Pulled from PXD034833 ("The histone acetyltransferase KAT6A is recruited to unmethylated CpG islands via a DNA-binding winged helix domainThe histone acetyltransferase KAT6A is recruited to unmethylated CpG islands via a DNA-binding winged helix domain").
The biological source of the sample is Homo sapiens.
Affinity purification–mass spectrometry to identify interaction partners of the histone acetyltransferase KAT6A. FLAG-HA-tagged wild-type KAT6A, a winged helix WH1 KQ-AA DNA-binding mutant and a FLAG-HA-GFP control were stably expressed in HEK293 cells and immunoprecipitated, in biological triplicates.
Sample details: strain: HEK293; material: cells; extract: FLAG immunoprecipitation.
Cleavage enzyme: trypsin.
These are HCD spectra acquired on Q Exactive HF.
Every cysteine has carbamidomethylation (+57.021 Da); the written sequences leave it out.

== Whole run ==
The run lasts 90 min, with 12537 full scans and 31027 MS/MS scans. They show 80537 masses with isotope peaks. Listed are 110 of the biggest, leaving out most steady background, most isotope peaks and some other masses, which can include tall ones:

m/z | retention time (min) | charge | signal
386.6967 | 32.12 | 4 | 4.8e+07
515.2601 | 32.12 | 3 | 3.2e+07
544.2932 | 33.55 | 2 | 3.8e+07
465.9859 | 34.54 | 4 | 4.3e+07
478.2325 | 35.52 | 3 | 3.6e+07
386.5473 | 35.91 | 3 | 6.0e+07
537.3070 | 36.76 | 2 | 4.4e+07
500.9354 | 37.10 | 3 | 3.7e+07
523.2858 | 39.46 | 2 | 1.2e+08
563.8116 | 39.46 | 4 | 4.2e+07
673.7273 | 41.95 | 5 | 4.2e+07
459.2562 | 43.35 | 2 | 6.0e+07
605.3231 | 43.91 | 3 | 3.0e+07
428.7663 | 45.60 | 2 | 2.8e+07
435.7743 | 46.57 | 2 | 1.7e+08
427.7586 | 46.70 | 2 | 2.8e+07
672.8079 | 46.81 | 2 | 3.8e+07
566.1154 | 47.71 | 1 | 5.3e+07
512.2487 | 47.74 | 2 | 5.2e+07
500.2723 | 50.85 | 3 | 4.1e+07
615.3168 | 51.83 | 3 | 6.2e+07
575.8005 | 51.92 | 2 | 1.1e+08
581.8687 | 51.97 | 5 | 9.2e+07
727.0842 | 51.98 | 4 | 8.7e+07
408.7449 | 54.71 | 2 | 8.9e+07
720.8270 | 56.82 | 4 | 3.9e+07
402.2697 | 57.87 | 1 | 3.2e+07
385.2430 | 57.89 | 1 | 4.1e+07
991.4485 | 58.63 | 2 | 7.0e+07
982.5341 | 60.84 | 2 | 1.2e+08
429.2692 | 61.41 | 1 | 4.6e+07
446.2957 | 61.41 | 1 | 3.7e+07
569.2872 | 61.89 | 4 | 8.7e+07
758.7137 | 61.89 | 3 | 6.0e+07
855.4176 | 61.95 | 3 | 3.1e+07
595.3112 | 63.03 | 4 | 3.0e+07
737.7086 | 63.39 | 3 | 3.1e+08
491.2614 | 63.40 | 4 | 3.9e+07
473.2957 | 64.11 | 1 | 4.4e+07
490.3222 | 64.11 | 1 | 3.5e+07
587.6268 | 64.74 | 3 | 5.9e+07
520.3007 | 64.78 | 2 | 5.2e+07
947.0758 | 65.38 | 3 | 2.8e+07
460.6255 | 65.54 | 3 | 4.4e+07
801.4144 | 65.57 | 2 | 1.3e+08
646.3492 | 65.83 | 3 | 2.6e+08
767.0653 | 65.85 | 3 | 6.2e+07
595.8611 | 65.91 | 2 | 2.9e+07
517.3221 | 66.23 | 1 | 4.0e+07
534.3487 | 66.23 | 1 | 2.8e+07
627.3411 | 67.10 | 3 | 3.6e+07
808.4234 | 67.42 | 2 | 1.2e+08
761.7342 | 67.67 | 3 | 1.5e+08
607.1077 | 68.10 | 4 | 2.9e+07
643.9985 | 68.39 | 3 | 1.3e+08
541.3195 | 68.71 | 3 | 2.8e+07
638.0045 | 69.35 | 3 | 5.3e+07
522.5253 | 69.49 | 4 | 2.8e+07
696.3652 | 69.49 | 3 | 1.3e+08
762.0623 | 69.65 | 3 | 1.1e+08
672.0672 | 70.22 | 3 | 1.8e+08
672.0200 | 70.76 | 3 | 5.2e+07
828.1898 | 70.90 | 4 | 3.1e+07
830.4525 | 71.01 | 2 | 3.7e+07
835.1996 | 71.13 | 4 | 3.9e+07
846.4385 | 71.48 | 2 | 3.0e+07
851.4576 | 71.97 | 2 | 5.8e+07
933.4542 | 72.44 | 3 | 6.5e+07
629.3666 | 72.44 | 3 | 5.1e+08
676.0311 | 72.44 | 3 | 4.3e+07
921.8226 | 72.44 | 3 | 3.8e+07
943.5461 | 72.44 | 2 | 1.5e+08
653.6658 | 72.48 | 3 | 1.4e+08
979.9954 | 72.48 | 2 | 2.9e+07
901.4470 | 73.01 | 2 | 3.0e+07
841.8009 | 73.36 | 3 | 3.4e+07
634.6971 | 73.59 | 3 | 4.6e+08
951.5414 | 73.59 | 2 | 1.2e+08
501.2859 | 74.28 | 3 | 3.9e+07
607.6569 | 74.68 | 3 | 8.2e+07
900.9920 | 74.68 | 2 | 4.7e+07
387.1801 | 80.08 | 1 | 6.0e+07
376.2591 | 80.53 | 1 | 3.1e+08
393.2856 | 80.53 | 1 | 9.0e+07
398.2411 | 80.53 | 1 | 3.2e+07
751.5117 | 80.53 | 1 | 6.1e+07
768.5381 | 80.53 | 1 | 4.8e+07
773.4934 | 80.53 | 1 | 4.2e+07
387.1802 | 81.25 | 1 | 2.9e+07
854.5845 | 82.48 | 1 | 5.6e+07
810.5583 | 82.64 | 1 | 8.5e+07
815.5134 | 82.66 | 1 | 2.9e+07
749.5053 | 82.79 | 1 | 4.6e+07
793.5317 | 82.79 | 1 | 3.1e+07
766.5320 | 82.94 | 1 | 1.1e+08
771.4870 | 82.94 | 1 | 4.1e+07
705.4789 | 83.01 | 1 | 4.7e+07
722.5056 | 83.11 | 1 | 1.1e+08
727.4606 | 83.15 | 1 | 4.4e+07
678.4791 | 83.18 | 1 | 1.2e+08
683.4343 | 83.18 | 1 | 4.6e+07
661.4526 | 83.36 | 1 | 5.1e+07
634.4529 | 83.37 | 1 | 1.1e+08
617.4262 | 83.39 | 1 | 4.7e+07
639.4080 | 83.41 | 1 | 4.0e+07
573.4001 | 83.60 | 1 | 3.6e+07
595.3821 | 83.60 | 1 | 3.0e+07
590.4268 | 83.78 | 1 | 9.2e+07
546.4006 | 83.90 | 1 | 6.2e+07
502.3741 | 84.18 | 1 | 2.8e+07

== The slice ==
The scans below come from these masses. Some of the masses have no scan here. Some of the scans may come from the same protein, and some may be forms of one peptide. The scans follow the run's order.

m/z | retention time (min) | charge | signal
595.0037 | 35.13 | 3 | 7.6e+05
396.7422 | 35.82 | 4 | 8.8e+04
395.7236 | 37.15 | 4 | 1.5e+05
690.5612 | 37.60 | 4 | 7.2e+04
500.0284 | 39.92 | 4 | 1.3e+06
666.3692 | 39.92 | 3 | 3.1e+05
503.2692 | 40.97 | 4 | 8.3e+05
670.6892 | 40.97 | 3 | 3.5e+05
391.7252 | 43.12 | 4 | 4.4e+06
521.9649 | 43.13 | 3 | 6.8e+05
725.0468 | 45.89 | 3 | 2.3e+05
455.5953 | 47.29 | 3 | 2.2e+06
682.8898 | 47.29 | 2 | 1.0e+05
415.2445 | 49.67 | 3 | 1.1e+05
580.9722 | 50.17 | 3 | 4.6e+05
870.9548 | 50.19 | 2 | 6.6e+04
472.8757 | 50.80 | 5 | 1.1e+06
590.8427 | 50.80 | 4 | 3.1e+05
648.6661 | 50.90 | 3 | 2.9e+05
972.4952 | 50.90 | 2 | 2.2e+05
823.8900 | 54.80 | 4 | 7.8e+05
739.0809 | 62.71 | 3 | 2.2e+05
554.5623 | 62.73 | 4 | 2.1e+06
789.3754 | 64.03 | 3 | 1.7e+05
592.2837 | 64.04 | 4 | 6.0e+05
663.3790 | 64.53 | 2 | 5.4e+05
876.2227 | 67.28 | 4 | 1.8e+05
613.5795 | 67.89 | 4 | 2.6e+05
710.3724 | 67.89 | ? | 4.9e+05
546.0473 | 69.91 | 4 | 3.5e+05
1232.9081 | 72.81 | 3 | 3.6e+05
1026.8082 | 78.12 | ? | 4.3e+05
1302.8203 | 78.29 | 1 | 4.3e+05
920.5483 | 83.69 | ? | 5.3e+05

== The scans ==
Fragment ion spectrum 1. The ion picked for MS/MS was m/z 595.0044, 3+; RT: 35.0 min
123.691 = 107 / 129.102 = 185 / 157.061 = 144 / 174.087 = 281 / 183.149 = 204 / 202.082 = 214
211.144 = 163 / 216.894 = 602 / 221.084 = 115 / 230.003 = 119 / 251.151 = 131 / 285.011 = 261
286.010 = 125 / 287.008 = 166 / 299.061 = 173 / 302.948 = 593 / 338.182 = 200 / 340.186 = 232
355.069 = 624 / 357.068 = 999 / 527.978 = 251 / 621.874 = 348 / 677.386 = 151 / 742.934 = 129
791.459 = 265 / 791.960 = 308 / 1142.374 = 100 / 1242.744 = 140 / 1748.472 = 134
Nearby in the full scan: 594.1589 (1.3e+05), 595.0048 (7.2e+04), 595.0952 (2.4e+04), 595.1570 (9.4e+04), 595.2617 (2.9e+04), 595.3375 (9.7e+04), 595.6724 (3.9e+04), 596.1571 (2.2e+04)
Ion assignments: 1242.744: y(11), 621.874: y(11) 2+, 742.934: y(13) 2+ +LE, 791.459: y(14) 2+ +P, 527.978: y(14) 3+, 202.082: b(2) +NS, 129.102: y(1)-H2O, 677.386: y(12)-H2O 2+, 174.087: a(2), 340.186: PLE internal, 791.960: y(14) 2+ isotope
Peptide: NSPLEPDTSTPLKKKK
Reliability: possible
From: Histone acetyltransferase KAT6A (KAT6A, Q92794), if the peptide is right

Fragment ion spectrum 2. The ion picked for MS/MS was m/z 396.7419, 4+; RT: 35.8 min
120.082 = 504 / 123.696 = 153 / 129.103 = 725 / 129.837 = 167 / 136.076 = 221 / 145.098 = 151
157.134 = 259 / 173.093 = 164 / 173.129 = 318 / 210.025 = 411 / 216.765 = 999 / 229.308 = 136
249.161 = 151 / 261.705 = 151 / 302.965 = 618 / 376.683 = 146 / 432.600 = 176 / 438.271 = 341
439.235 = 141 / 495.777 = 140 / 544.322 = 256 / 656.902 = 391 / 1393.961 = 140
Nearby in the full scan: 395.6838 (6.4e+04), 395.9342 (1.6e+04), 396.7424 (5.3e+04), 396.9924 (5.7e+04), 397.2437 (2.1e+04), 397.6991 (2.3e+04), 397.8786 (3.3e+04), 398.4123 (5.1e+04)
Ion assignments: 656.902: y(11) 2+, 438.271: y(11) 3+, 173.093: b(2) +AT, 249.161: b(5) 2+ +VPK, 129.103: y(1)-H2O, 145.098: a(2)
Peptide: ATVPKTEIREKLAK
Reliability: possible
From: Small ribosomal subunit protein eS24 (RPS24, P62847), if the peptide is right

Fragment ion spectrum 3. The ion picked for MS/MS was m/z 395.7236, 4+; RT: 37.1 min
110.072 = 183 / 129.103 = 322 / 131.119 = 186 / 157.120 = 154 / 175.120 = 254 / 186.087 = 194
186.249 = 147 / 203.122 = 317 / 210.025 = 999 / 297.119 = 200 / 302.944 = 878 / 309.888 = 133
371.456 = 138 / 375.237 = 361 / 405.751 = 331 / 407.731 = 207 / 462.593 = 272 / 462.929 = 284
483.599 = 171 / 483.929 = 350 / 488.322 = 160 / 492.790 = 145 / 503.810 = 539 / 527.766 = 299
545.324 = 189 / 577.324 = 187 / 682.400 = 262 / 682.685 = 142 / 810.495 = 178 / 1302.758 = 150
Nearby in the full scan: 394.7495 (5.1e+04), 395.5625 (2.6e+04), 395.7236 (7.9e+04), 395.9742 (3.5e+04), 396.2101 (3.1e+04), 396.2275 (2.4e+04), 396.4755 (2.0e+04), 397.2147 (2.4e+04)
Ion assignments: 175.120: y(1) +R, 375.237: y(3) +SI, 488.322: y(4) +I, 682.400: y(6) +GH, 810.495: y(7) +K, 405.751: y(7) 2+, 503.810: y(9) 2+ +PV, 577.324: y(10) 2+ +M[+15.9949], 110.072: imm. H
Peptide: LQGQM[+15.9949]PVKGHISIR
Reliability: confident
From: Histone acetyltransferase KAT6A (KAT6A, Q92794)

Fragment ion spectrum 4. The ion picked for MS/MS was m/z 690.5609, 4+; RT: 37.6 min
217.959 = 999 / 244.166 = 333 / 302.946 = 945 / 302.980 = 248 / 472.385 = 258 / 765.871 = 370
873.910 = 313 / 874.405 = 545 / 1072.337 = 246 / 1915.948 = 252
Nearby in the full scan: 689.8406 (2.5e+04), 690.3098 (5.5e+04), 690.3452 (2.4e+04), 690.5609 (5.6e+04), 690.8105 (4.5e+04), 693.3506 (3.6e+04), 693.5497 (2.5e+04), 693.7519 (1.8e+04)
Ion assignments: 244.166: y(2) +PK, 874.405: y(8), 765.871: y(14) 2+, 873.910: y(16) 2+ +SE
Peptide: HHYDSDEKSETRENGVTDDLDAPK with an M+1 precursor
Reliability: possible
From: ATP-dependent RNA helicase DDX50 (DDX50, Q9BQ39), if the peptide is right

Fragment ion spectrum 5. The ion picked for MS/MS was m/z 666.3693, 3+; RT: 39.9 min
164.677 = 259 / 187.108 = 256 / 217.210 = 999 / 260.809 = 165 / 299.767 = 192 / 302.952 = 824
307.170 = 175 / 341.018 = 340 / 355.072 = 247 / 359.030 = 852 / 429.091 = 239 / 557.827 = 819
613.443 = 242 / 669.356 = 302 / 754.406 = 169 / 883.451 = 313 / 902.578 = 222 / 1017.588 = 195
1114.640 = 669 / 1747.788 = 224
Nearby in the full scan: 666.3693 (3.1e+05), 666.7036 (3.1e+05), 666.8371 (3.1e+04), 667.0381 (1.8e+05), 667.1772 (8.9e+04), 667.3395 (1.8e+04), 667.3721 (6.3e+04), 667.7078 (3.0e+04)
Ion assignments: 613.443: y(5), 902.578: y(8) +TST, 1017.588: y(9) +D, 1114.640: y(10) +P, 557.827: y(10) 2+, 754.406: b(7), 883.451: b(8) +E, 187.108: a(2)
Peptide: DVKNSPLEPDTSTPLKKK
Reliability: probable
From: Histone acetyltransferase KAT6A (KAT6A, Q92794)

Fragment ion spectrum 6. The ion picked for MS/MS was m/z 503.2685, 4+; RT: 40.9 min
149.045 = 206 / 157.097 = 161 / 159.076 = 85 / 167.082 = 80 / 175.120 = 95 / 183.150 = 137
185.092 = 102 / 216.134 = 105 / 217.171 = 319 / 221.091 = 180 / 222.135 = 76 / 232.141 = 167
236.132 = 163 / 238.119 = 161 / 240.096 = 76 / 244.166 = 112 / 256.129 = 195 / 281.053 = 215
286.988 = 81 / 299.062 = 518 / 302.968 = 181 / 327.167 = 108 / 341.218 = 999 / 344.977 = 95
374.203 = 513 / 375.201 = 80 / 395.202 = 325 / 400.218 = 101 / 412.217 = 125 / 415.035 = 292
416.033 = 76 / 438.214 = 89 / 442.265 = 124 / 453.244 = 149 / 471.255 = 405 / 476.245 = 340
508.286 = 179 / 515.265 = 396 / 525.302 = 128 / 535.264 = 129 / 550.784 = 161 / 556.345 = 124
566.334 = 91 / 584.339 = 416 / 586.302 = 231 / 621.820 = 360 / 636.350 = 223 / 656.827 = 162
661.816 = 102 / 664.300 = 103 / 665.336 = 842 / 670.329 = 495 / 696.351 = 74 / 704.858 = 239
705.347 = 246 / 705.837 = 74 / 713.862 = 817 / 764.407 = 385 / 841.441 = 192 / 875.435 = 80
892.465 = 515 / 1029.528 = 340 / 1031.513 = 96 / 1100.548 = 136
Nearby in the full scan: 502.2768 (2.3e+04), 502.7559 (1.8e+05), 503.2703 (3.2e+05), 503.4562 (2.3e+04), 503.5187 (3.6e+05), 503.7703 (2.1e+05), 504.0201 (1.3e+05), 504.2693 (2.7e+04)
Ion assignments: 175.120: y(1) +R, 232.141: y(2) +G, 395.202: y(3) +Y, 508.286: y(4) +L, 636.350: y(5) +Q, 764.407: y(6) +Q, 892.465: y(7) +Q, 1029.528: y(8) +H, 515.265: y(8) 2+, 1100.548: y(9) +A, 550.784: y(9) 2+, 586.302: y(10) 2+ +A, 621.820: y(11) 2+ +A, 665.336: y(12) 2+ +S, 713.862: y(13) 2+ +P, 476.245: y(13) 3+, 216.134: b(2) +SK, 374.203: b(4) +SA, 471.255: b(5) +P, 236.132: b(5) 2+, 584.339: b(6) +L, 875.435: y(7)-NH3, 656.827: y(12)-NH3 2+, 704.858: y(13)-H2O 2+, 705.347: y(13)-NH3 2+, 453.244: b(5)-H2O, 566.334: b(6)-H2O, 556.345: a(6), 157.097: PS-CO internal, 159.076: SA internal, 167.082: PS-H2O internal, 185.092: PS internal, 221.091: YG internal, 238.119: SAP-H2O internal, 256.129: SAP internal, 327.167: PSAA internal, 535.264: PSAAAH internal
Peptide: SKSAPLPSAAAHQQQLYGR
Reliability: confident
From: Histone acetyltransferase KAT6A (KAT6A, Q92794)

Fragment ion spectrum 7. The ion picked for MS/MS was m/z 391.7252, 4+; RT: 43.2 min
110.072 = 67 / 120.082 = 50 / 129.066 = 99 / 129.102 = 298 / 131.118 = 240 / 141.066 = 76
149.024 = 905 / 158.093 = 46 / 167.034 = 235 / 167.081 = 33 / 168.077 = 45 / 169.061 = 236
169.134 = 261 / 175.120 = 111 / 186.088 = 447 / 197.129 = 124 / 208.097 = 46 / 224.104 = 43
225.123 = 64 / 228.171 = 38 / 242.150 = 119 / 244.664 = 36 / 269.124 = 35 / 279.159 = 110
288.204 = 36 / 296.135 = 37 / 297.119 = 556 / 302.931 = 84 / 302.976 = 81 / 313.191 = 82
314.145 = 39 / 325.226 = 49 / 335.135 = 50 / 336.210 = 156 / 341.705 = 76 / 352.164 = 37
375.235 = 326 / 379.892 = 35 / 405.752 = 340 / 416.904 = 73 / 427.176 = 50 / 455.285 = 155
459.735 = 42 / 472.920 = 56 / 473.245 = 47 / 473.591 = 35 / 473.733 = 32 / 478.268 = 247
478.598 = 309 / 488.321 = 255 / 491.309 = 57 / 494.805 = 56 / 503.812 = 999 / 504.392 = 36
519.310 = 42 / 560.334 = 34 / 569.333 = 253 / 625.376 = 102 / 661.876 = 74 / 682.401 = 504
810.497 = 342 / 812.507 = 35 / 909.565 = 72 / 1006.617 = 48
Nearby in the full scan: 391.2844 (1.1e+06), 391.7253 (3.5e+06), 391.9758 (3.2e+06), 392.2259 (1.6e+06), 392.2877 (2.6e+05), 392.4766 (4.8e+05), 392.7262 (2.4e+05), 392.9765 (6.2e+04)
Against scan 3, this peptide measures about 15.99 Da lighter. The peaks in common include that scan's y(1), y(3), y(4), y(6), y(7), y(7) 2+ and y(9) 2+. Shifted by that mass, divided by the ion's charge: that scan's y(10) 2+ to 569.333.
Ion assignments: 175.120: y(1) +R, 288.204: y(2) +I, 375.235: y(3) +S, 488.321: y(4) +I, 244.664: y(4) 2+, 625.376: y(5) +H, 313.191: y(5) 2+, 682.401: y(6) +G, 341.705: y(6) 2+, 810.497: y(7) +K, 405.752: y(7) 2+, 909.565: y(8) +V, 455.285: y(8) 2+, 1006.617: y(9) +P, 503.812: y(9) 2+, 336.210: y(9) 3+, 569.333: y(10) 2+ +M, 379.892: y(10) 3+, 661.876: y(12) 2+ +GQ, 242.150: b(2) +LQ, 158.093: y(1)-NH3, 494.805: y(9)-H2O 2+, 560.334: y(10)-H2O 2+, 225.123: b(2)-NH3, 169.134: PV-CO internal, 186.088: QG internal, 197.129: PV internal, 228.171: VK internal, 314.145: QGQ internal, 325.226: PVK internal, 110.072: imm. H
Peptide: LQGQMPVKGHISIR
Reliability: confident
From: Histone acetyltransferase KAT6A (KAT6A, Q92794)

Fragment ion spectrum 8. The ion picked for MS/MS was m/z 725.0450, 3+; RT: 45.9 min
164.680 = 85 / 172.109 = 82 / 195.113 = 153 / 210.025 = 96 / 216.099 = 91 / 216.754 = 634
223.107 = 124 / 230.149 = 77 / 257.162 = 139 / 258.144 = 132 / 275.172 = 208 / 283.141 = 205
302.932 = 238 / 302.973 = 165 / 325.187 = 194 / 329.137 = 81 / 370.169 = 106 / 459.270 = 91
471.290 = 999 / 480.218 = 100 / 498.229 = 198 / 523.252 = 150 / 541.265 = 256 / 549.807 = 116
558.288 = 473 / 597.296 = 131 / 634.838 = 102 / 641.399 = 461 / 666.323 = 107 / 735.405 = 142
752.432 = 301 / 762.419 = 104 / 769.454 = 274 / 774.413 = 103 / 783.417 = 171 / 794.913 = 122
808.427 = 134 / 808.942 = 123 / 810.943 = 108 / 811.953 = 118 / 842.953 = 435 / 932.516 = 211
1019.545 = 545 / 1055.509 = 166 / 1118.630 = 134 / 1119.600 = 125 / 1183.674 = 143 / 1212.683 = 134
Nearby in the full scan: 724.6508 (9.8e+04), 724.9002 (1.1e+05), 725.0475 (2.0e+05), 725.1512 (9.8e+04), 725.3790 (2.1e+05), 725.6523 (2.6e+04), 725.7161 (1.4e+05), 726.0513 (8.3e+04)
Ion assignments: 275.172: y(2) +QK, 471.290: y(4) +PV, 641.399: y(6) +GL, 769.454: y(7) +Q, 932.516: y(8) +Y, 1019.545: y(9) +S, 1118.630: y(10) +V, 808.427: y(15) 2+, 230.149: b(2) +TK, 558.288: b(5) +EAQ, 1055.509: b(10), 257.162: y(2)-H2O, 258.144: y(2)-NH3, 752.432: y(7)-NH3, 541.265: b(5)-NH3, 216.099: QS internal, 283.141: QPG internal, 325.187: PVQ internal, 370.169: PGQS internal, 498.229: PGQSQ internal, 597.296: PGQSQV internal
Peptide: TKEAQPGQSQVSYQGLPVQK
Reliability: probable
From: Latent-transforming growth factor beta-binding protein 1 (LTBP1, Q14766)

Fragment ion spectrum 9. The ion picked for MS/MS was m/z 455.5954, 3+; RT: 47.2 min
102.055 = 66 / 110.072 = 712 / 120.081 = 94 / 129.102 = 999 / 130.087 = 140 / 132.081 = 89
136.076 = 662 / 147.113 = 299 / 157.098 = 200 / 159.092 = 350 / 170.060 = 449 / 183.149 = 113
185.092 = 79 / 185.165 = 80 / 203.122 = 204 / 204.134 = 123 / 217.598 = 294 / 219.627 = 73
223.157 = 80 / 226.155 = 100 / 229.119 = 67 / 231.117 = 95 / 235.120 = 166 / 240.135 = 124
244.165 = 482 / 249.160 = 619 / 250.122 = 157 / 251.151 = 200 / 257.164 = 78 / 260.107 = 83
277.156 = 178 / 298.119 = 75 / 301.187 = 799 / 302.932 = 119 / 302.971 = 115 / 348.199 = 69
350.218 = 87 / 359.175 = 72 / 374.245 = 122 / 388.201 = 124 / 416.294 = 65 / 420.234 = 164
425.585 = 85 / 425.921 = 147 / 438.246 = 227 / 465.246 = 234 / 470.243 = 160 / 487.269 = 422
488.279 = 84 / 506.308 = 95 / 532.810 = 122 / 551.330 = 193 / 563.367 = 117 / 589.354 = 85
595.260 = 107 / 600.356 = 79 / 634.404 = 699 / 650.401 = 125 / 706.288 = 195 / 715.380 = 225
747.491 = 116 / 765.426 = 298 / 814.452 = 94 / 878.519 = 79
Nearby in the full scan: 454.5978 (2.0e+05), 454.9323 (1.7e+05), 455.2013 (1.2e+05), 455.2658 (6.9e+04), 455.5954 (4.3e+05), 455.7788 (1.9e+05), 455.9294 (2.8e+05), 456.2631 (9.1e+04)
Ion assignments: 147.113: y(1) +K, 204.134: y(2) +G, 301.187: y(3) +P, 438.246: y(4) +H, 219.627: y(4) 2+, 551.330: y(5) +L, 650.401: y(6) +V, 765.426: y(7) +D, 878.519: y(8) +I, 257.164: b(2) +KQ, 388.201: b(3) +M, 487.269: b(4) +V, 600.356: b(5) +I, 715.380: b(6) +D, 814.452: b(7) +V, 129.102: y(1)-H2O, 130.087: y(1)-NH3, 420.234: y(4)-H2O, 240.135: b(2)-NH3, 120.081: b(2)-H2O 2+, 470.243: b(4)-NH3, 350.218: VLH internal, 359.175: QMV internal, 465.246: DVLH internal, 110.072: imm. H
Peptide: KQMVIDVLHPGK
Reliability: confident
From: Small ribosomal subunit protein eS24 (RPS24, P62847)

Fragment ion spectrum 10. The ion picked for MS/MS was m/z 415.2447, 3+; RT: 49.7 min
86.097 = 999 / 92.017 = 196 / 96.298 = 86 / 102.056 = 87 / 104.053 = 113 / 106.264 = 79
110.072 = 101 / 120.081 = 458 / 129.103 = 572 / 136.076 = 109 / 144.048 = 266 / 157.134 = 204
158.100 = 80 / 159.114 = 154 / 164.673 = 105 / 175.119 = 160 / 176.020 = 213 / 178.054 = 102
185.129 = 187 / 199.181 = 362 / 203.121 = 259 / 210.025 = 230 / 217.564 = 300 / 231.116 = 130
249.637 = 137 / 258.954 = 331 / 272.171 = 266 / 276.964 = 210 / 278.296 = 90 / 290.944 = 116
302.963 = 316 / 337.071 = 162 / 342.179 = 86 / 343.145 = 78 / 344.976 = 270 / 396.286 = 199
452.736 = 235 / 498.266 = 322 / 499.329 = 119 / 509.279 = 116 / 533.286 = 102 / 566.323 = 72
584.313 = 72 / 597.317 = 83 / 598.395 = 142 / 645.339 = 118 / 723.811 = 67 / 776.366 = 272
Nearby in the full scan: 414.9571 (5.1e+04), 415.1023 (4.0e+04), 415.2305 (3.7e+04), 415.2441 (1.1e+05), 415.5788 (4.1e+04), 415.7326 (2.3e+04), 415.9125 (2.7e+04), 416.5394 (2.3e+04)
Ion assignments: 175.119: y(1) +R, 533.286: y(4) +LNM, 776.366: y(6) +EN, 452.736: y(7) 2+ +K, 509.279: y(8) 2+ +L, 199.181: a(2), 342.179: NLN internal, 86.097: imm. L/I, 102.056: imm. E, 104.053: imm. M
Peptide: LILKENLNMR
Reliability: confident
From: Protein GVQW3 (GVQW3, Q3ZCU0)

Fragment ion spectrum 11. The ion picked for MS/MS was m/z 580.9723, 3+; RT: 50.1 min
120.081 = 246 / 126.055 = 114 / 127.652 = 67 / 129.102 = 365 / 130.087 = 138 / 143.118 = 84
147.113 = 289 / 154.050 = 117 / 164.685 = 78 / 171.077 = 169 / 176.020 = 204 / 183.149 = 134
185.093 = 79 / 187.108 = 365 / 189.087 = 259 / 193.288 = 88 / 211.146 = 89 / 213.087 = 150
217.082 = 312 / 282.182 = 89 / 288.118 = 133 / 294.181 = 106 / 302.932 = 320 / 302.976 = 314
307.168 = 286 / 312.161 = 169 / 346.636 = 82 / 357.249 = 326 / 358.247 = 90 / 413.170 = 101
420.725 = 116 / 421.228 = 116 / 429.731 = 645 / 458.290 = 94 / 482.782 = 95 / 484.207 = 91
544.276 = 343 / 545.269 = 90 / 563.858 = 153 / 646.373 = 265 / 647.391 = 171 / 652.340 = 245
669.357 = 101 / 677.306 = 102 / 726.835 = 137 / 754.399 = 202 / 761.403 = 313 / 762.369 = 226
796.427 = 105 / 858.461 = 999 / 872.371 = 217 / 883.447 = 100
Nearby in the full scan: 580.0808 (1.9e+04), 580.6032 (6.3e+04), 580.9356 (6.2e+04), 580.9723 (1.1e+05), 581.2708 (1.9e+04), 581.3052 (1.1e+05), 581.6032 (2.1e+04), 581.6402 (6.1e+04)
Compared with scan 5, this peptide measures about 256.19 Da lighter. The peaks in common include that scan's b(7) and b(8). Shifted by that mass, divided by the ion's charge: that scan's y(5) to 357.249 (y(3) here), y(8) to 646.373 (y(6) here), y(9) to 761.403 (y(7) here), y(10) to 858.461 (y(8) here), y(10) 2+ to 429.731 (y(8) 2+ here).
Ion assignments: 147.113: y(1) +K, 357.249: y(3) +PL, 458.290: y(4) +T, 646.373: y(6) +TS, 761.403: y(7) +D, 858.461: y(8) +P, 429.731: y(8) 2+, 544.276: b(5), 754.399: b(7) +PL, 883.447: b(8) +E, 129.102: y(1)-H2O, 130.087: y(1)-NH3, 420.725: y(8)-H2O 2+, 312.161: b(6)-H2O 2+, 187.108: a(2), 171.077: TS-H2O internal, 183.149: PL-CO internal, 185.093: SP internal, 189.087: TS internal, 211.146: PL internal, 213.087: PD internal, 217.082: DT internal, 421.228: y(8)-H2O 2+ isotope
Peptide: DVKNSPLEPDTSTPLK
Reliability: confident
From: Histone acetyltransferase KAT6A (KAT6A, Q92794)

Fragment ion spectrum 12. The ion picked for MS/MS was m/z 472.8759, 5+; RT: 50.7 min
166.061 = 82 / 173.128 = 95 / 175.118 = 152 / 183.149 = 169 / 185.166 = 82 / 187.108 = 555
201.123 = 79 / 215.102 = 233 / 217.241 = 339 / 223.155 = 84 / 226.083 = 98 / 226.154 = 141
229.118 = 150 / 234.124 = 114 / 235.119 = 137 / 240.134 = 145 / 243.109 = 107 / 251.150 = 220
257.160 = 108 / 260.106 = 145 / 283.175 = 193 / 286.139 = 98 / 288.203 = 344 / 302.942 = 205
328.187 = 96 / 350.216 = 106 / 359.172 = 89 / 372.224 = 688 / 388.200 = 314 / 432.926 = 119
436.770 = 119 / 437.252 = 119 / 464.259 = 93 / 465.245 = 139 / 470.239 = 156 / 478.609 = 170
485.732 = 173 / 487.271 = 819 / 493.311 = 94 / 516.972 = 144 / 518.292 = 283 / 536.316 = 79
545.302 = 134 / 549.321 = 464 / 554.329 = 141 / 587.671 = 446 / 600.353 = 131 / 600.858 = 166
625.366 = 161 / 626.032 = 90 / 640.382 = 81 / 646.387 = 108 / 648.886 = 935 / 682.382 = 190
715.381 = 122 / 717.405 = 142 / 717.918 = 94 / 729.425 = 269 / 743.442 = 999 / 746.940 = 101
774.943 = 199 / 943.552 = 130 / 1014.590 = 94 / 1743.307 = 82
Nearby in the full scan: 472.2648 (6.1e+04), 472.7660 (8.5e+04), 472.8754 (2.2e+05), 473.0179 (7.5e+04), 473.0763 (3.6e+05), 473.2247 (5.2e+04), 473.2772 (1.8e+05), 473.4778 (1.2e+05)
Compared with scan 9, this peptide measures about 995.58 Da heavier. Recurring here: that scan's b(2), b(3), b(4), b(5) and b(6). Moved by the same mass, divided by the ion's charge: scan 9's y(4) 2+ to 717.405 (y(13) 2+ here).
Ion assignments: 175.118: y(1) +R, 288.203: y(2) +I, 518.292: y(4) +TE, 646.387: y(5) +K, 743.442: y(6) +P, 372.224: y(6) 2+, 943.552: y(8) +TV, 1014.590: y(9) +A, 648.886: y(12) 2+ +PGK, 432.926: y(12) 3+, 717.405: y(13) 2+ +H, 478.609: y(13) 3+, 549.321: y(15) 3+ +VL, 587.671: y(16) 3+ +D, 625.366: y(17) 3+ +I, 257.160: b(2) +KQ, 388.200: b(3) +M, 487.271: b(4) +V, 600.353: b(5) +I, 715.381: b(6) +D, 729.425: b(20) 3+, 640.382: y(12)-NH3 2+, 240.134: b(2)-NH3, 470.239: b(4)-NH3, 173.128: TV-CO internal, 187.108: DV-CO internal, 201.123: TV internal, 215.102: DV internal, 223.155: LH-CO internal, 226.154: PK internal, 229.118: ID internal, 235.119: HP internal, 251.150: LH internal, 260.106: QM internal, 283.175: PGK internal, 328.187: VID internal, 350.216: VLH internal, 359.172: QMV internal, 465.245: DVLH internal, 554.329: PGKATV internal
Peptide: KQMVIDVLHPGKATVPKTEIR
Reliability: confident
From: Small ribosomal subunit protein eS24 (RPS24, P62847)

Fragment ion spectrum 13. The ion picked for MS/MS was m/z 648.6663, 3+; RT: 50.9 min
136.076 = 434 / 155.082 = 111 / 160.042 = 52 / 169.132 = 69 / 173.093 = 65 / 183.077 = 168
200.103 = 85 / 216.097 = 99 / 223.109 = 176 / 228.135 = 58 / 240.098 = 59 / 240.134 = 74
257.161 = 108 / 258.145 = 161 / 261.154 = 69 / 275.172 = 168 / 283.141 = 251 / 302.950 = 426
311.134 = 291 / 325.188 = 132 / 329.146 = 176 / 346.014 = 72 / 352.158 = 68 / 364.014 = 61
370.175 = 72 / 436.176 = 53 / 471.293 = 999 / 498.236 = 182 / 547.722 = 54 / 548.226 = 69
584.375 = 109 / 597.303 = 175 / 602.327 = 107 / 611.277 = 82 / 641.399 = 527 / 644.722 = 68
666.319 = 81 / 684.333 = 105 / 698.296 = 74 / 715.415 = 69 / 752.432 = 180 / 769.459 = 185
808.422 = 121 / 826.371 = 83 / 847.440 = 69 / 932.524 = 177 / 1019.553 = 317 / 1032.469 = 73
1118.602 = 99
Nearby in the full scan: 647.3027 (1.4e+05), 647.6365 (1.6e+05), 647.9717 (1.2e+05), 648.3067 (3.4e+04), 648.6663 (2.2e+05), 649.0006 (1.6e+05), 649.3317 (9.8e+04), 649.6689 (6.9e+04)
Relative to scan 8, this peptide measures about 229.14 Da lighter. Shared peaks include that scan's y(2), y(4), y(6), y(7), y(8), y(9) and y(15) 2+. Shifted by that mass: scan 8's b(5) to 329.146 (b(3) here), b(10) to 826.371 (b(8) here).
Ion assignments: 275.172: y(2) +QK, 471.293: y(4) +PV, 584.375: y(5) +L, 641.399: y(6) +G, 769.459: y(7) +Q, 932.524: y(8) +Y, 1019.553: y(9) +S, 808.422: y(15) 2+, 329.146: b(3) +EAQ, 611.277: b(6) +PGQ, 826.371: b(8) +SQ, 257.161: y(2)-H2O, 258.145: y(2)-NH3, 752.432: y(7)-NH3, 183.077: b(2)-H2O, 311.134: b(3)-H2O, 173.093: a(2), 155.082: PG internal, 200.103: AQ internal, 216.097: QS internal, 228.135: QV internal, 283.141: QPG internal, 325.188: PVQ internal, 370.175: PGQS internal, 597.303: PGQSQV internal, 136.076: imm. Y
Peptide: EAQPGQSQVSYQGLPVQK
Reliability: confident
From: Latent-transforming growth factor beta-binding protein 1 (LTBP1, Q14766)

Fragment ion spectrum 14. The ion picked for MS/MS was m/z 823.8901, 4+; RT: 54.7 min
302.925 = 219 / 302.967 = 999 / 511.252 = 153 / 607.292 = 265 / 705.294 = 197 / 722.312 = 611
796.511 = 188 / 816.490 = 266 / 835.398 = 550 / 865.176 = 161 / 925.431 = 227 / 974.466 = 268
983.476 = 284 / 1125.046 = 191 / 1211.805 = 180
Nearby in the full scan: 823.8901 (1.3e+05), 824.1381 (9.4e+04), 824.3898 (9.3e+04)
Ion assignments: 607.292: y(5), 722.312: y(6) +D, 835.398: y(7) +L, 983.476: b(8), 705.294: y(6)-NH3, 925.431: b(16)-NH3 2+, 974.466: b(17)-H2O 2+, 511.252: PGVQE internal
Peptide: ELEEQPTREDVKEEPGVQESFLDANM[+15.9949]QK with an M+1 precursor
Reliability: possible
From: Histone acetyltransferase KAT6A (KAT6A, Q92794), if the peptide is right

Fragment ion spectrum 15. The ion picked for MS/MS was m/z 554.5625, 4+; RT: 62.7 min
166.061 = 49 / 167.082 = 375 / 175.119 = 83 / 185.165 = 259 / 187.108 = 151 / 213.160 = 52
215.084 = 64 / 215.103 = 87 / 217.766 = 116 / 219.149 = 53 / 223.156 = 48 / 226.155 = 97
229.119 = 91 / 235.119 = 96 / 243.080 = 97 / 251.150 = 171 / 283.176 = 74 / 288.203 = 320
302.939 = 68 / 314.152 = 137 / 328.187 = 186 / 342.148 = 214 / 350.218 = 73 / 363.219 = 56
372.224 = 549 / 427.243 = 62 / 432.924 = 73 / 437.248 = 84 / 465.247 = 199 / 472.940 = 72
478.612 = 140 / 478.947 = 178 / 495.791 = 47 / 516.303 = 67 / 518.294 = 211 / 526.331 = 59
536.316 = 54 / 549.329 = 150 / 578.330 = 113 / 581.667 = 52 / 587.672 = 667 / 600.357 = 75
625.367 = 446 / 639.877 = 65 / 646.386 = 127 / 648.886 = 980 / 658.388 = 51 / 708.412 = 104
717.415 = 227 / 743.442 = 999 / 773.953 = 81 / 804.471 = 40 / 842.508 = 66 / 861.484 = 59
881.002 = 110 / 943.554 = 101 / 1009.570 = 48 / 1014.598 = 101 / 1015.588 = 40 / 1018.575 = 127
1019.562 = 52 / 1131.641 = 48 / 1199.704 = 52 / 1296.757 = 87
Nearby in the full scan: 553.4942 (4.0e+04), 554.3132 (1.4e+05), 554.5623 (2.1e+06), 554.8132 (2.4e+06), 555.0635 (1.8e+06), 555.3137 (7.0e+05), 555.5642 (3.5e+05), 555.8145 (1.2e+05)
Against scan 12, this peptide measures about 145.12 Da lighter. The peaks in common include scan 12's y(9), y(12) 2+, y(12) 3+, y(13) 2+, y(13) 3+, y(15) 3+, y(16) 3+ and y(17) 3+. Shifted by that mass: that scan's b(3) to 243.080 (b(2) here), b(4) to 342.148 (b(3) here).
Ion assignments: 175.119: y(1) +R, 288.203: y(2) +I, 518.294: y(4) +TE, 646.386: y(5) +K, 743.442: y(6) +P, 372.224: y(6) 2+, 842.508: y(7) +V, 943.554: y(8) +T, 1014.598: y(9) +A, 1199.704: y(11) +GK, 600.357: y(11) 2+, 1296.757: y(12) +P, 648.886: y(12) 2+, 432.924: y(12) 3+, 717.415: y(13) 2+ +H, 478.612: y(13) 3+, 773.953: y(14) 2+ +L, 516.303: y(14) 3+, 549.329: y(15) 3+ +V, 881.002: y(16) 2+ +D, 587.672: y(16) 3+, 625.367: y(17) 3+ +I, 658.388: y(18) 3+ +V, 243.080: b(2) +[-17.0265]-QM, 342.148: b(3) +V, 363.219: y(6)-H2O 2+, 639.877: y(12)-H2O 2+, 708.412: y(13)-H2O 2+, 215.084: a(2), 314.152: a(3), 185.165: VI-CO internal, 187.108: DV-CO internal, 213.160: VI internal, 215.103: DV internal, 223.156: LH-CO internal, 226.155: PK internal, 229.119: ID internal, 235.119: HP internal, 251.150: LH internal, 283.176: PGK internal, 328.187: VID internal, 350.218: VLH internal, 465.247: DVLH internal, 478.947: y(13) 3+ isotope
Peptide: [-17.0265]-QMVIDVLHPGKATVPKTEIR
Reliability: confident
From: Small ribosomal subunit protein eS24 (RPS24, P62847)

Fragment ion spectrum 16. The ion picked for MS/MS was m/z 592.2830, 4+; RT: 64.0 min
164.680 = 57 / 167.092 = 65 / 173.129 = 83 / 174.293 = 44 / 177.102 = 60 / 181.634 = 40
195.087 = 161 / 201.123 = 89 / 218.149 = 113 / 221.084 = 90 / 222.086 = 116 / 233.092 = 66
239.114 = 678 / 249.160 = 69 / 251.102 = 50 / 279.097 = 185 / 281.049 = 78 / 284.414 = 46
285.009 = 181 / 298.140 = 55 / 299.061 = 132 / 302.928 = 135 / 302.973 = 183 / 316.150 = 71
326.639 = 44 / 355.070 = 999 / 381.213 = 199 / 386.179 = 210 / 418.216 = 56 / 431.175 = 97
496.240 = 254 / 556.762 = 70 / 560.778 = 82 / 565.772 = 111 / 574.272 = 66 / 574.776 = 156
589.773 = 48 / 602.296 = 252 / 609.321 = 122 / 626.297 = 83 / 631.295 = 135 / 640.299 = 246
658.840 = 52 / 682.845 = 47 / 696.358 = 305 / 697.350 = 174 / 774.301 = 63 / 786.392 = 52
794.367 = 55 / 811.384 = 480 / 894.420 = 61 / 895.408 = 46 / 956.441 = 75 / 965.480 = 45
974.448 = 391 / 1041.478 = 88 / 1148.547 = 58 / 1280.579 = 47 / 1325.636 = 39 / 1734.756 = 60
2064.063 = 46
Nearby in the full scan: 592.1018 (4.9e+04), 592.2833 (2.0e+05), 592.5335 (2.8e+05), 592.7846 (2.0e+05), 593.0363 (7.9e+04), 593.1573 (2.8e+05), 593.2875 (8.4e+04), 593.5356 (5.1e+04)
Ion assignments: 218.149: y(2) +AK, 381.213: y(3) +Y, 496.240: y(4) +D, 609.321: y(5) +L, 696.358: y(6) +S, 811.384: y(7) +D, 974.448: y(8) +Y, 239.114: b(2) +TH, 386.179: b(3) +F, 786.392: b(8), 1148.547: b(12), 574.776: b(12) 2+, 640.299: b(13) 2+ +M, 201.123: y(2)-NH3, 956.441: y(8)-H2O, 565.772: b(12)-H2O 2+, 631.295: b(13)-H2O 2+, 251.102: YD-CO internal, 279.097: YD internal, 298.140: DSL-H2O internal, 316.150: DSL internal, 431.175: DSLD internal
Peptide: THFGGGKTTGFGMIYDSLDYAK
Reliability: confident
From: Small ribosomal subunit protein eS24 (RPS24, P62847)

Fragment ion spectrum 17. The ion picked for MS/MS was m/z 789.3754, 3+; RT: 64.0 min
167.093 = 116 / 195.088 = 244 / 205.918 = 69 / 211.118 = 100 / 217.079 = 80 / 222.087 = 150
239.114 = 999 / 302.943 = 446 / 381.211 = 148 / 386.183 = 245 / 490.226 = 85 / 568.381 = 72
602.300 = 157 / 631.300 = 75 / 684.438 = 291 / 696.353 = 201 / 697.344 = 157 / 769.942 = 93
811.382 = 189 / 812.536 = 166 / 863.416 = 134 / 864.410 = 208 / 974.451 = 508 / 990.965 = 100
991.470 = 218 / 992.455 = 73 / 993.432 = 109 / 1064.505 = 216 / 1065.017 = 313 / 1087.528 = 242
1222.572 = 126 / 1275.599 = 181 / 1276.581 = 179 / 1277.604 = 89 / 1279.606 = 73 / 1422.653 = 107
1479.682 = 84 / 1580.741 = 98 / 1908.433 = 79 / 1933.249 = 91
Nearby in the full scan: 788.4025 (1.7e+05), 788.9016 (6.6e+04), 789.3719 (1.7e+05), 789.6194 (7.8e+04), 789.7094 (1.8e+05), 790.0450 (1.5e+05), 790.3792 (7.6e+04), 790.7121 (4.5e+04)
Same neutral mass as scan 16, in a different charge state and at about the same time. Shared peaks include that scan's b(2), b(3), y(3), y(6), y(7) and y(8).
Ion assignments: 381.211: y(3) +YAK, 696.353: y(6) +SLD, 811.382: y(7) +D, 974.451: y(8) +Y, 1087.528: y(9) +I, 1275.599: y(11) +GM, 1422.653: y(12) +F, 1479.682: y(13) +G, 1580.741: y(14) +T, 990.965: y(19) 2+, 1064.505: y(20) 2+ +F, 239.114: b(2) +TH, 386.183: b(3) +F, 1279.606: b(13), 631.300: b(13)-H2O 2+, 211.118: a(2), 991.470: y(19) 2+ isotope, 1065.017: y(20) 2+ isotope
Peptide: THFGGGKTTGFGMIYDSLDYAK
Reliability: confident
From: Small ribosomal subunit protein eS24 (RPS24, P62847)

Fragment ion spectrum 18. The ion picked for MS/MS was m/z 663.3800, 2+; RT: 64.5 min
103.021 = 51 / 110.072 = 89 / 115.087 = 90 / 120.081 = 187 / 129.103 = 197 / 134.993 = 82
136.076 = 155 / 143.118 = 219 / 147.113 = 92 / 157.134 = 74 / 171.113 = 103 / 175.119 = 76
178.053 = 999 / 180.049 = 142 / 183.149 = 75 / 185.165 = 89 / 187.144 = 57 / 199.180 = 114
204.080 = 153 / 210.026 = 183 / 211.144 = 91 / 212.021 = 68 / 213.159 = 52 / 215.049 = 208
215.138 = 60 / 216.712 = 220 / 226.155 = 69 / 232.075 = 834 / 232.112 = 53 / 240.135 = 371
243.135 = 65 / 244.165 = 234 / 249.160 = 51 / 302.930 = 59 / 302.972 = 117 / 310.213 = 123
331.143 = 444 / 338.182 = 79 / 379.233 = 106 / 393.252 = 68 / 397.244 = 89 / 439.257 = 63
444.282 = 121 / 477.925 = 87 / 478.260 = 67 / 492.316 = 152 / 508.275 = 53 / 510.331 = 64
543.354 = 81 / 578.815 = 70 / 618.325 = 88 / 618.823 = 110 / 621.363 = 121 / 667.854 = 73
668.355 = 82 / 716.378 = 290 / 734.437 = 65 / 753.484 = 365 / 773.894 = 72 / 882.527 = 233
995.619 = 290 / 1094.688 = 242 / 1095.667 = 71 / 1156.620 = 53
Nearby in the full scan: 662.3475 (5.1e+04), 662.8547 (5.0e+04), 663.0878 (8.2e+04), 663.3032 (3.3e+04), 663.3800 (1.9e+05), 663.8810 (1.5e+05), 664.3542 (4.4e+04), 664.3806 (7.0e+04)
Ion assignments: 147.113: y(1) +K, 244.165: y(2) +P, 444.282: y(4) +SI, 543.354: y(5) +V, 753.484: y(7) +PI, 882.527: y(8) +E, 995.619: y(9) +I, 1094.688: y(10) +V, 232.075: b(2) +AC, 331.143: b(3) +V, 129.103: y(1)-H2O, 226.155: y(2)-H2O, 204.080: a(2), 310.213: PIV internal, 397.244: PIVS internal, 439.257: VIEP internal, 510.331: PIVSI internal
Peptide: ACVIEPIVSIPK
Reliability: confident
From: Histone acetyltransferase KAT6A (KAT6A, Q92794)

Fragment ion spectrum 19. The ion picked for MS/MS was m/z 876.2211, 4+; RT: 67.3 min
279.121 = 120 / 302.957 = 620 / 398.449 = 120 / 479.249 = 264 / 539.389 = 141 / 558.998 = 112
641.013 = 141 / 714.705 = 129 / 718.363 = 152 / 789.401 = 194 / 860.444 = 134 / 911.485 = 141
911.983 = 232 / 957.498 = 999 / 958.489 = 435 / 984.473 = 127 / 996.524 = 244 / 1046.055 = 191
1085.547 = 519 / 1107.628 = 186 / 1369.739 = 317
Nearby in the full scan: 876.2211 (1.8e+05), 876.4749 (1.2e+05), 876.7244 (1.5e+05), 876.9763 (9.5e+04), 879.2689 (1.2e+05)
Ion assignments: 718.363: y(7), 789.401: y(8) +A, 860.444: y(9) +A, 957.498: y(10) +P, 479.249: y(10) 2+, 1085.547: y(12) +GA, 539.389: b(5), 1107.628: b(10), 911.485: b(16) 2+, 641.013: b(17) 3+ +V, 996.524: b(18) 2+ +A, 1046.055: b(19) 2+ +V, 911.983: b(16) 2+ isotope
Peptide: LAIKLPDDQIPKTNCNVAVINVGAPAAGMNAAVR
Reliability: probable
From: ATP-dependent 6-phosphofructokinase, platelet type (PFKP, Q01813)

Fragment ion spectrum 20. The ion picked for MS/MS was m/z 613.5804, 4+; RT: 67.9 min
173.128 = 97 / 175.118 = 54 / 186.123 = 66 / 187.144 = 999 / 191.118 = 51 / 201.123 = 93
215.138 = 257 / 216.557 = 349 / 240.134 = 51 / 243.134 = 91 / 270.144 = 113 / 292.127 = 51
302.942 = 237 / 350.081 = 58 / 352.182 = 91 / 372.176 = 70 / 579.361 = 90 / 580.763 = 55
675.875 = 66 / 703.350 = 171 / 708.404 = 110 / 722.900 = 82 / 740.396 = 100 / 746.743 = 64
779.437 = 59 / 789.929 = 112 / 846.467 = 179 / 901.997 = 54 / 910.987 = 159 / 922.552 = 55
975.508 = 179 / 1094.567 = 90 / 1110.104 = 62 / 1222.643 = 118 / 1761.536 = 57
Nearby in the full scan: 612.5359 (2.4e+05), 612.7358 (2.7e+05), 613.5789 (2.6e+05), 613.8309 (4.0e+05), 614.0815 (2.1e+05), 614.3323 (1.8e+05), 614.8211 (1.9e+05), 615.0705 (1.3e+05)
Ion assignments: 175.118: y(1) +R, 579.361: y(4) +YLK, 708.404: y(5) +E, 922.552: y(7) +TI, 1094.567: y(9) +GD, 1222.643: y(10) +Q, 675.875: y(11) 2+ +K, 740.396: y(12) 2+ +E, 789.929: y(13) 2+ +V, 846.467: y(14) 2+ +I, 910.987: y(15) 2+ +E, 975.508: y(16) 2+ +E, 215.138: b(2) +TI, 901.997: y(15)-H2O 2+, 187.144: a(2), 173.128: IS-CO internal, 201.123: IS internal, 243.134: LE internal, 372.176: LEE internal
Peptide: TISSLEEIVEKQGDTIEYLKR
Reliability: confident
From: Transmembrane protein 192 (TMEM192, Q8IY95)

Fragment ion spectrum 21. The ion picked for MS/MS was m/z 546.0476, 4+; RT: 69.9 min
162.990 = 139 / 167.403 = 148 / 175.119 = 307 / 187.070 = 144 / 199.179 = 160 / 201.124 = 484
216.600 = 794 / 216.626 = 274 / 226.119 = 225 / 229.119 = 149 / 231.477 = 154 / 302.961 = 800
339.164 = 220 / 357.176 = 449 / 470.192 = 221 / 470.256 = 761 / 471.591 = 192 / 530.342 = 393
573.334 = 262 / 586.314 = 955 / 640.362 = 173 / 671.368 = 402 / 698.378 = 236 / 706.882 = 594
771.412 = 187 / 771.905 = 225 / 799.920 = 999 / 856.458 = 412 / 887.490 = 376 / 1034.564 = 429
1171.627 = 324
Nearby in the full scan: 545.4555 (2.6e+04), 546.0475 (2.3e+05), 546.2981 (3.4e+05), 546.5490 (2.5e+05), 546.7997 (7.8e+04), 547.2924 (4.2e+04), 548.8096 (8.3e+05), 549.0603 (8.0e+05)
Ion assignments: 175.119: y(1) +R, 530.342: y(4) +NKL, 887.490: y(7) +DEL, 1034.564: y(8) +F, 1171.627: y(9) +H, 586.314: y(9) 2+, 671.368: y(11) 2+ +GL, 706.882: y(12) 2+ +A, 471.591: y(12) 3+, 771.412: y(13) 2+ +E, 799.920: y(14) 2+ +G, 856.458: y(15) 2+ +L, 357.176: b(3) +[+42.0106]-AKD, 470.256: b(4) +I, 640.362: b(6) +LG, 698.378: y(12)-NH3 2+, 339.164: b(3)-H2O, 187.070: GE internal, 201.124: DI-CO internal, 229.119: DI internal
Peptide: [+42.0106]-AKDILGEAGLHFDELNKLR
Reliability: probable
Lower-ranked matches: AK[+42.0106]DILGEAGLHFDELNKLR (unlikely)
The fragments leave the site open.
From: Intraflagellar transport protein 20 homolog (IFT20, Q8IY31)

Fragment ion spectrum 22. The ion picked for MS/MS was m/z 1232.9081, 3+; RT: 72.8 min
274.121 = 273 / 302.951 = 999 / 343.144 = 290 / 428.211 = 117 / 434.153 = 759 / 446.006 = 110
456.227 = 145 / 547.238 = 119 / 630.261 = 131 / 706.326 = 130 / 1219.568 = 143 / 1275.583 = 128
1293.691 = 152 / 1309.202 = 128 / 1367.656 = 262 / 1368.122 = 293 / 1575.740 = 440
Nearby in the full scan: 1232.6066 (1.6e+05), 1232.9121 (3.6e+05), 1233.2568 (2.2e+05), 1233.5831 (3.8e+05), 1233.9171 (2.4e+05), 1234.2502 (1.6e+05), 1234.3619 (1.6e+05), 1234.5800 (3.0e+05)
Ion assignments: 706.326: y(6), 1275.583: y(22) 2+, 1367.656: y(24) 2+ +PS, 1575.740: y(28) 2+, 274.121: b(2) +CL, 434.153: b(3) +C, 547.238: b(4) +L, 428.211: PSDK internal
Peptide: CLCLPGYVPSDKPNYCTPLNTALNLEKDSDLE
Reliability: possible
From: Latent-transforming growth factor beta-binding protein 1 (LTBP1, Q14766), if the peptide is right

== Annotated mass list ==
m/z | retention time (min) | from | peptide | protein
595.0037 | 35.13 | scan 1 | NSPLEPDTSTPLKKKK (uncertain) | KAT6A, if the peptide is right
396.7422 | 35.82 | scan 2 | ATVPKTEIREKLAK (uncertain) | RPS24, if the peptide is right
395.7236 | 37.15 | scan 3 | LQGQM[+15.9949]PVKGHISIR | KAT6A
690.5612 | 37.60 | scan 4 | HHYDSDEKSETRENGVTDDLDAPK with an M+1 precursor (uncertain) | DDX50, if the peptide is right
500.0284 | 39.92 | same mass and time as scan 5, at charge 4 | DVKNSPLEPDTSTPLKKK | KAT6A
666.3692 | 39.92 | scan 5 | DVKNSPLEPDTSTPLKKK | KAT6A
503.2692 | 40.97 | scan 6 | SKSAPLPSAAAHQQQLYGR | KAT6A
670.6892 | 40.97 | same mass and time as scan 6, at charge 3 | SKSAPLPSAAAHQQQLYGR | KAT6A
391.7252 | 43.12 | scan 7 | LQGQMPVKGHISIR | KAT6A
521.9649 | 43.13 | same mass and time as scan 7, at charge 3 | LQGQMPVKGHISIR | KAT6A
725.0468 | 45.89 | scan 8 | TKEAQPGQSQVSYQGLPVQK | LTBP1
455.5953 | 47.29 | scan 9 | KQMVIDVLHPGK | RPS24
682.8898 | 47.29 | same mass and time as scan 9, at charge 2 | KQMVIDVLHPGK | RPS24
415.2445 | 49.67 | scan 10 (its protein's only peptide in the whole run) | LILKENLNMR | GVQW3 (rests on one peptide)
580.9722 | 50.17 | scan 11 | DVKNSPLEPDTSTPLK | KAT6A
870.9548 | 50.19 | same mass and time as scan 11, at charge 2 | DVKNSPLEPDTSTPLK | KAT6A
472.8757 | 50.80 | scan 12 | KQMVIDVLHPGKATVPKTEIR | RPS24
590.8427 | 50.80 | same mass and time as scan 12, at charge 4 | KQMVIDVLHPGKATVPKTEIR | RPS24
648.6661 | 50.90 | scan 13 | EAQPGQSQVSYQGLPVQK | LTBP1
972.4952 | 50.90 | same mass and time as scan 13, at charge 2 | EAQPGQSQVSYQGLPVQK | LTBP1
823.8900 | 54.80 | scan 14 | ELEEQPTREDVKEEPGVQESFLDANM[+15.9949]QK with an M+1 precursor (uncertain) | KAT6A, if the peptide is right
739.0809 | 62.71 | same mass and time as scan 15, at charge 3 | [-17.0265]-QMVIDVLHPGKATVPKTEIR | RPS24
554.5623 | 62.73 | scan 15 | [-17.0265]-QMVIDVLHPGKATVPKTEIR | RPS24
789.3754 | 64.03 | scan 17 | THFGGGKTTGFGMIYDSLDYAK | RPS24
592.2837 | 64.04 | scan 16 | THFGGGKTTGFGMIYDSLDYAK | RPS24
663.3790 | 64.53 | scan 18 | ACVIEPIVSIPK | KAT6A
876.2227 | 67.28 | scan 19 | LAIKLPDDQIPKTNCNVAVINVGAPAAGMNAAVR | PFKP
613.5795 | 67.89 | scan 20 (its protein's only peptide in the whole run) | TISSLEEIVEKQGDTIEYLKR | TMEM192 (rests on one peptide)
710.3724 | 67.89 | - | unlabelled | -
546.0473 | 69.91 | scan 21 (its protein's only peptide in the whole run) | [+42.0106]-AKDILGEAGLHFDELNKLR (site uncertain) | IFT20 (rests on one peptide)
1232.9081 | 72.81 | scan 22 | CLCLPGYVPSDKPNYCTPLNTALNLEKDSDLE (uncertain) | LTBP1, if the peptide is right
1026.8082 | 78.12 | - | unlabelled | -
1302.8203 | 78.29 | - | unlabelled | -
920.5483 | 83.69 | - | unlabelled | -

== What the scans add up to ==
- Scans 3, 5, 6, 7, 11 and 18: 5 peptides of Histone acetyltransferase KAT6A (KAT6A, Q92794). These scans cover residues 1132-1149, 1186-1197 and 1845-1877 of its 2004 residues. Scans 1 and 14 may belong here too.
- Scans 8 and 13: 2 peptides of Latent-transforming growth factor beta-binding protein 1 (LTBP1, Q14766). These scans cover residues 511-530 of its 1721 residues. Scan 22 may belong here too.
- Scans 9, 12, 15, 16 and 17: 4 peptides of Small ribosomal subunit protein eS24 (RPS24, P62847). These scans cover residues 21-41 and 62-83 of its 133 residues. Scan 2 may belong here too.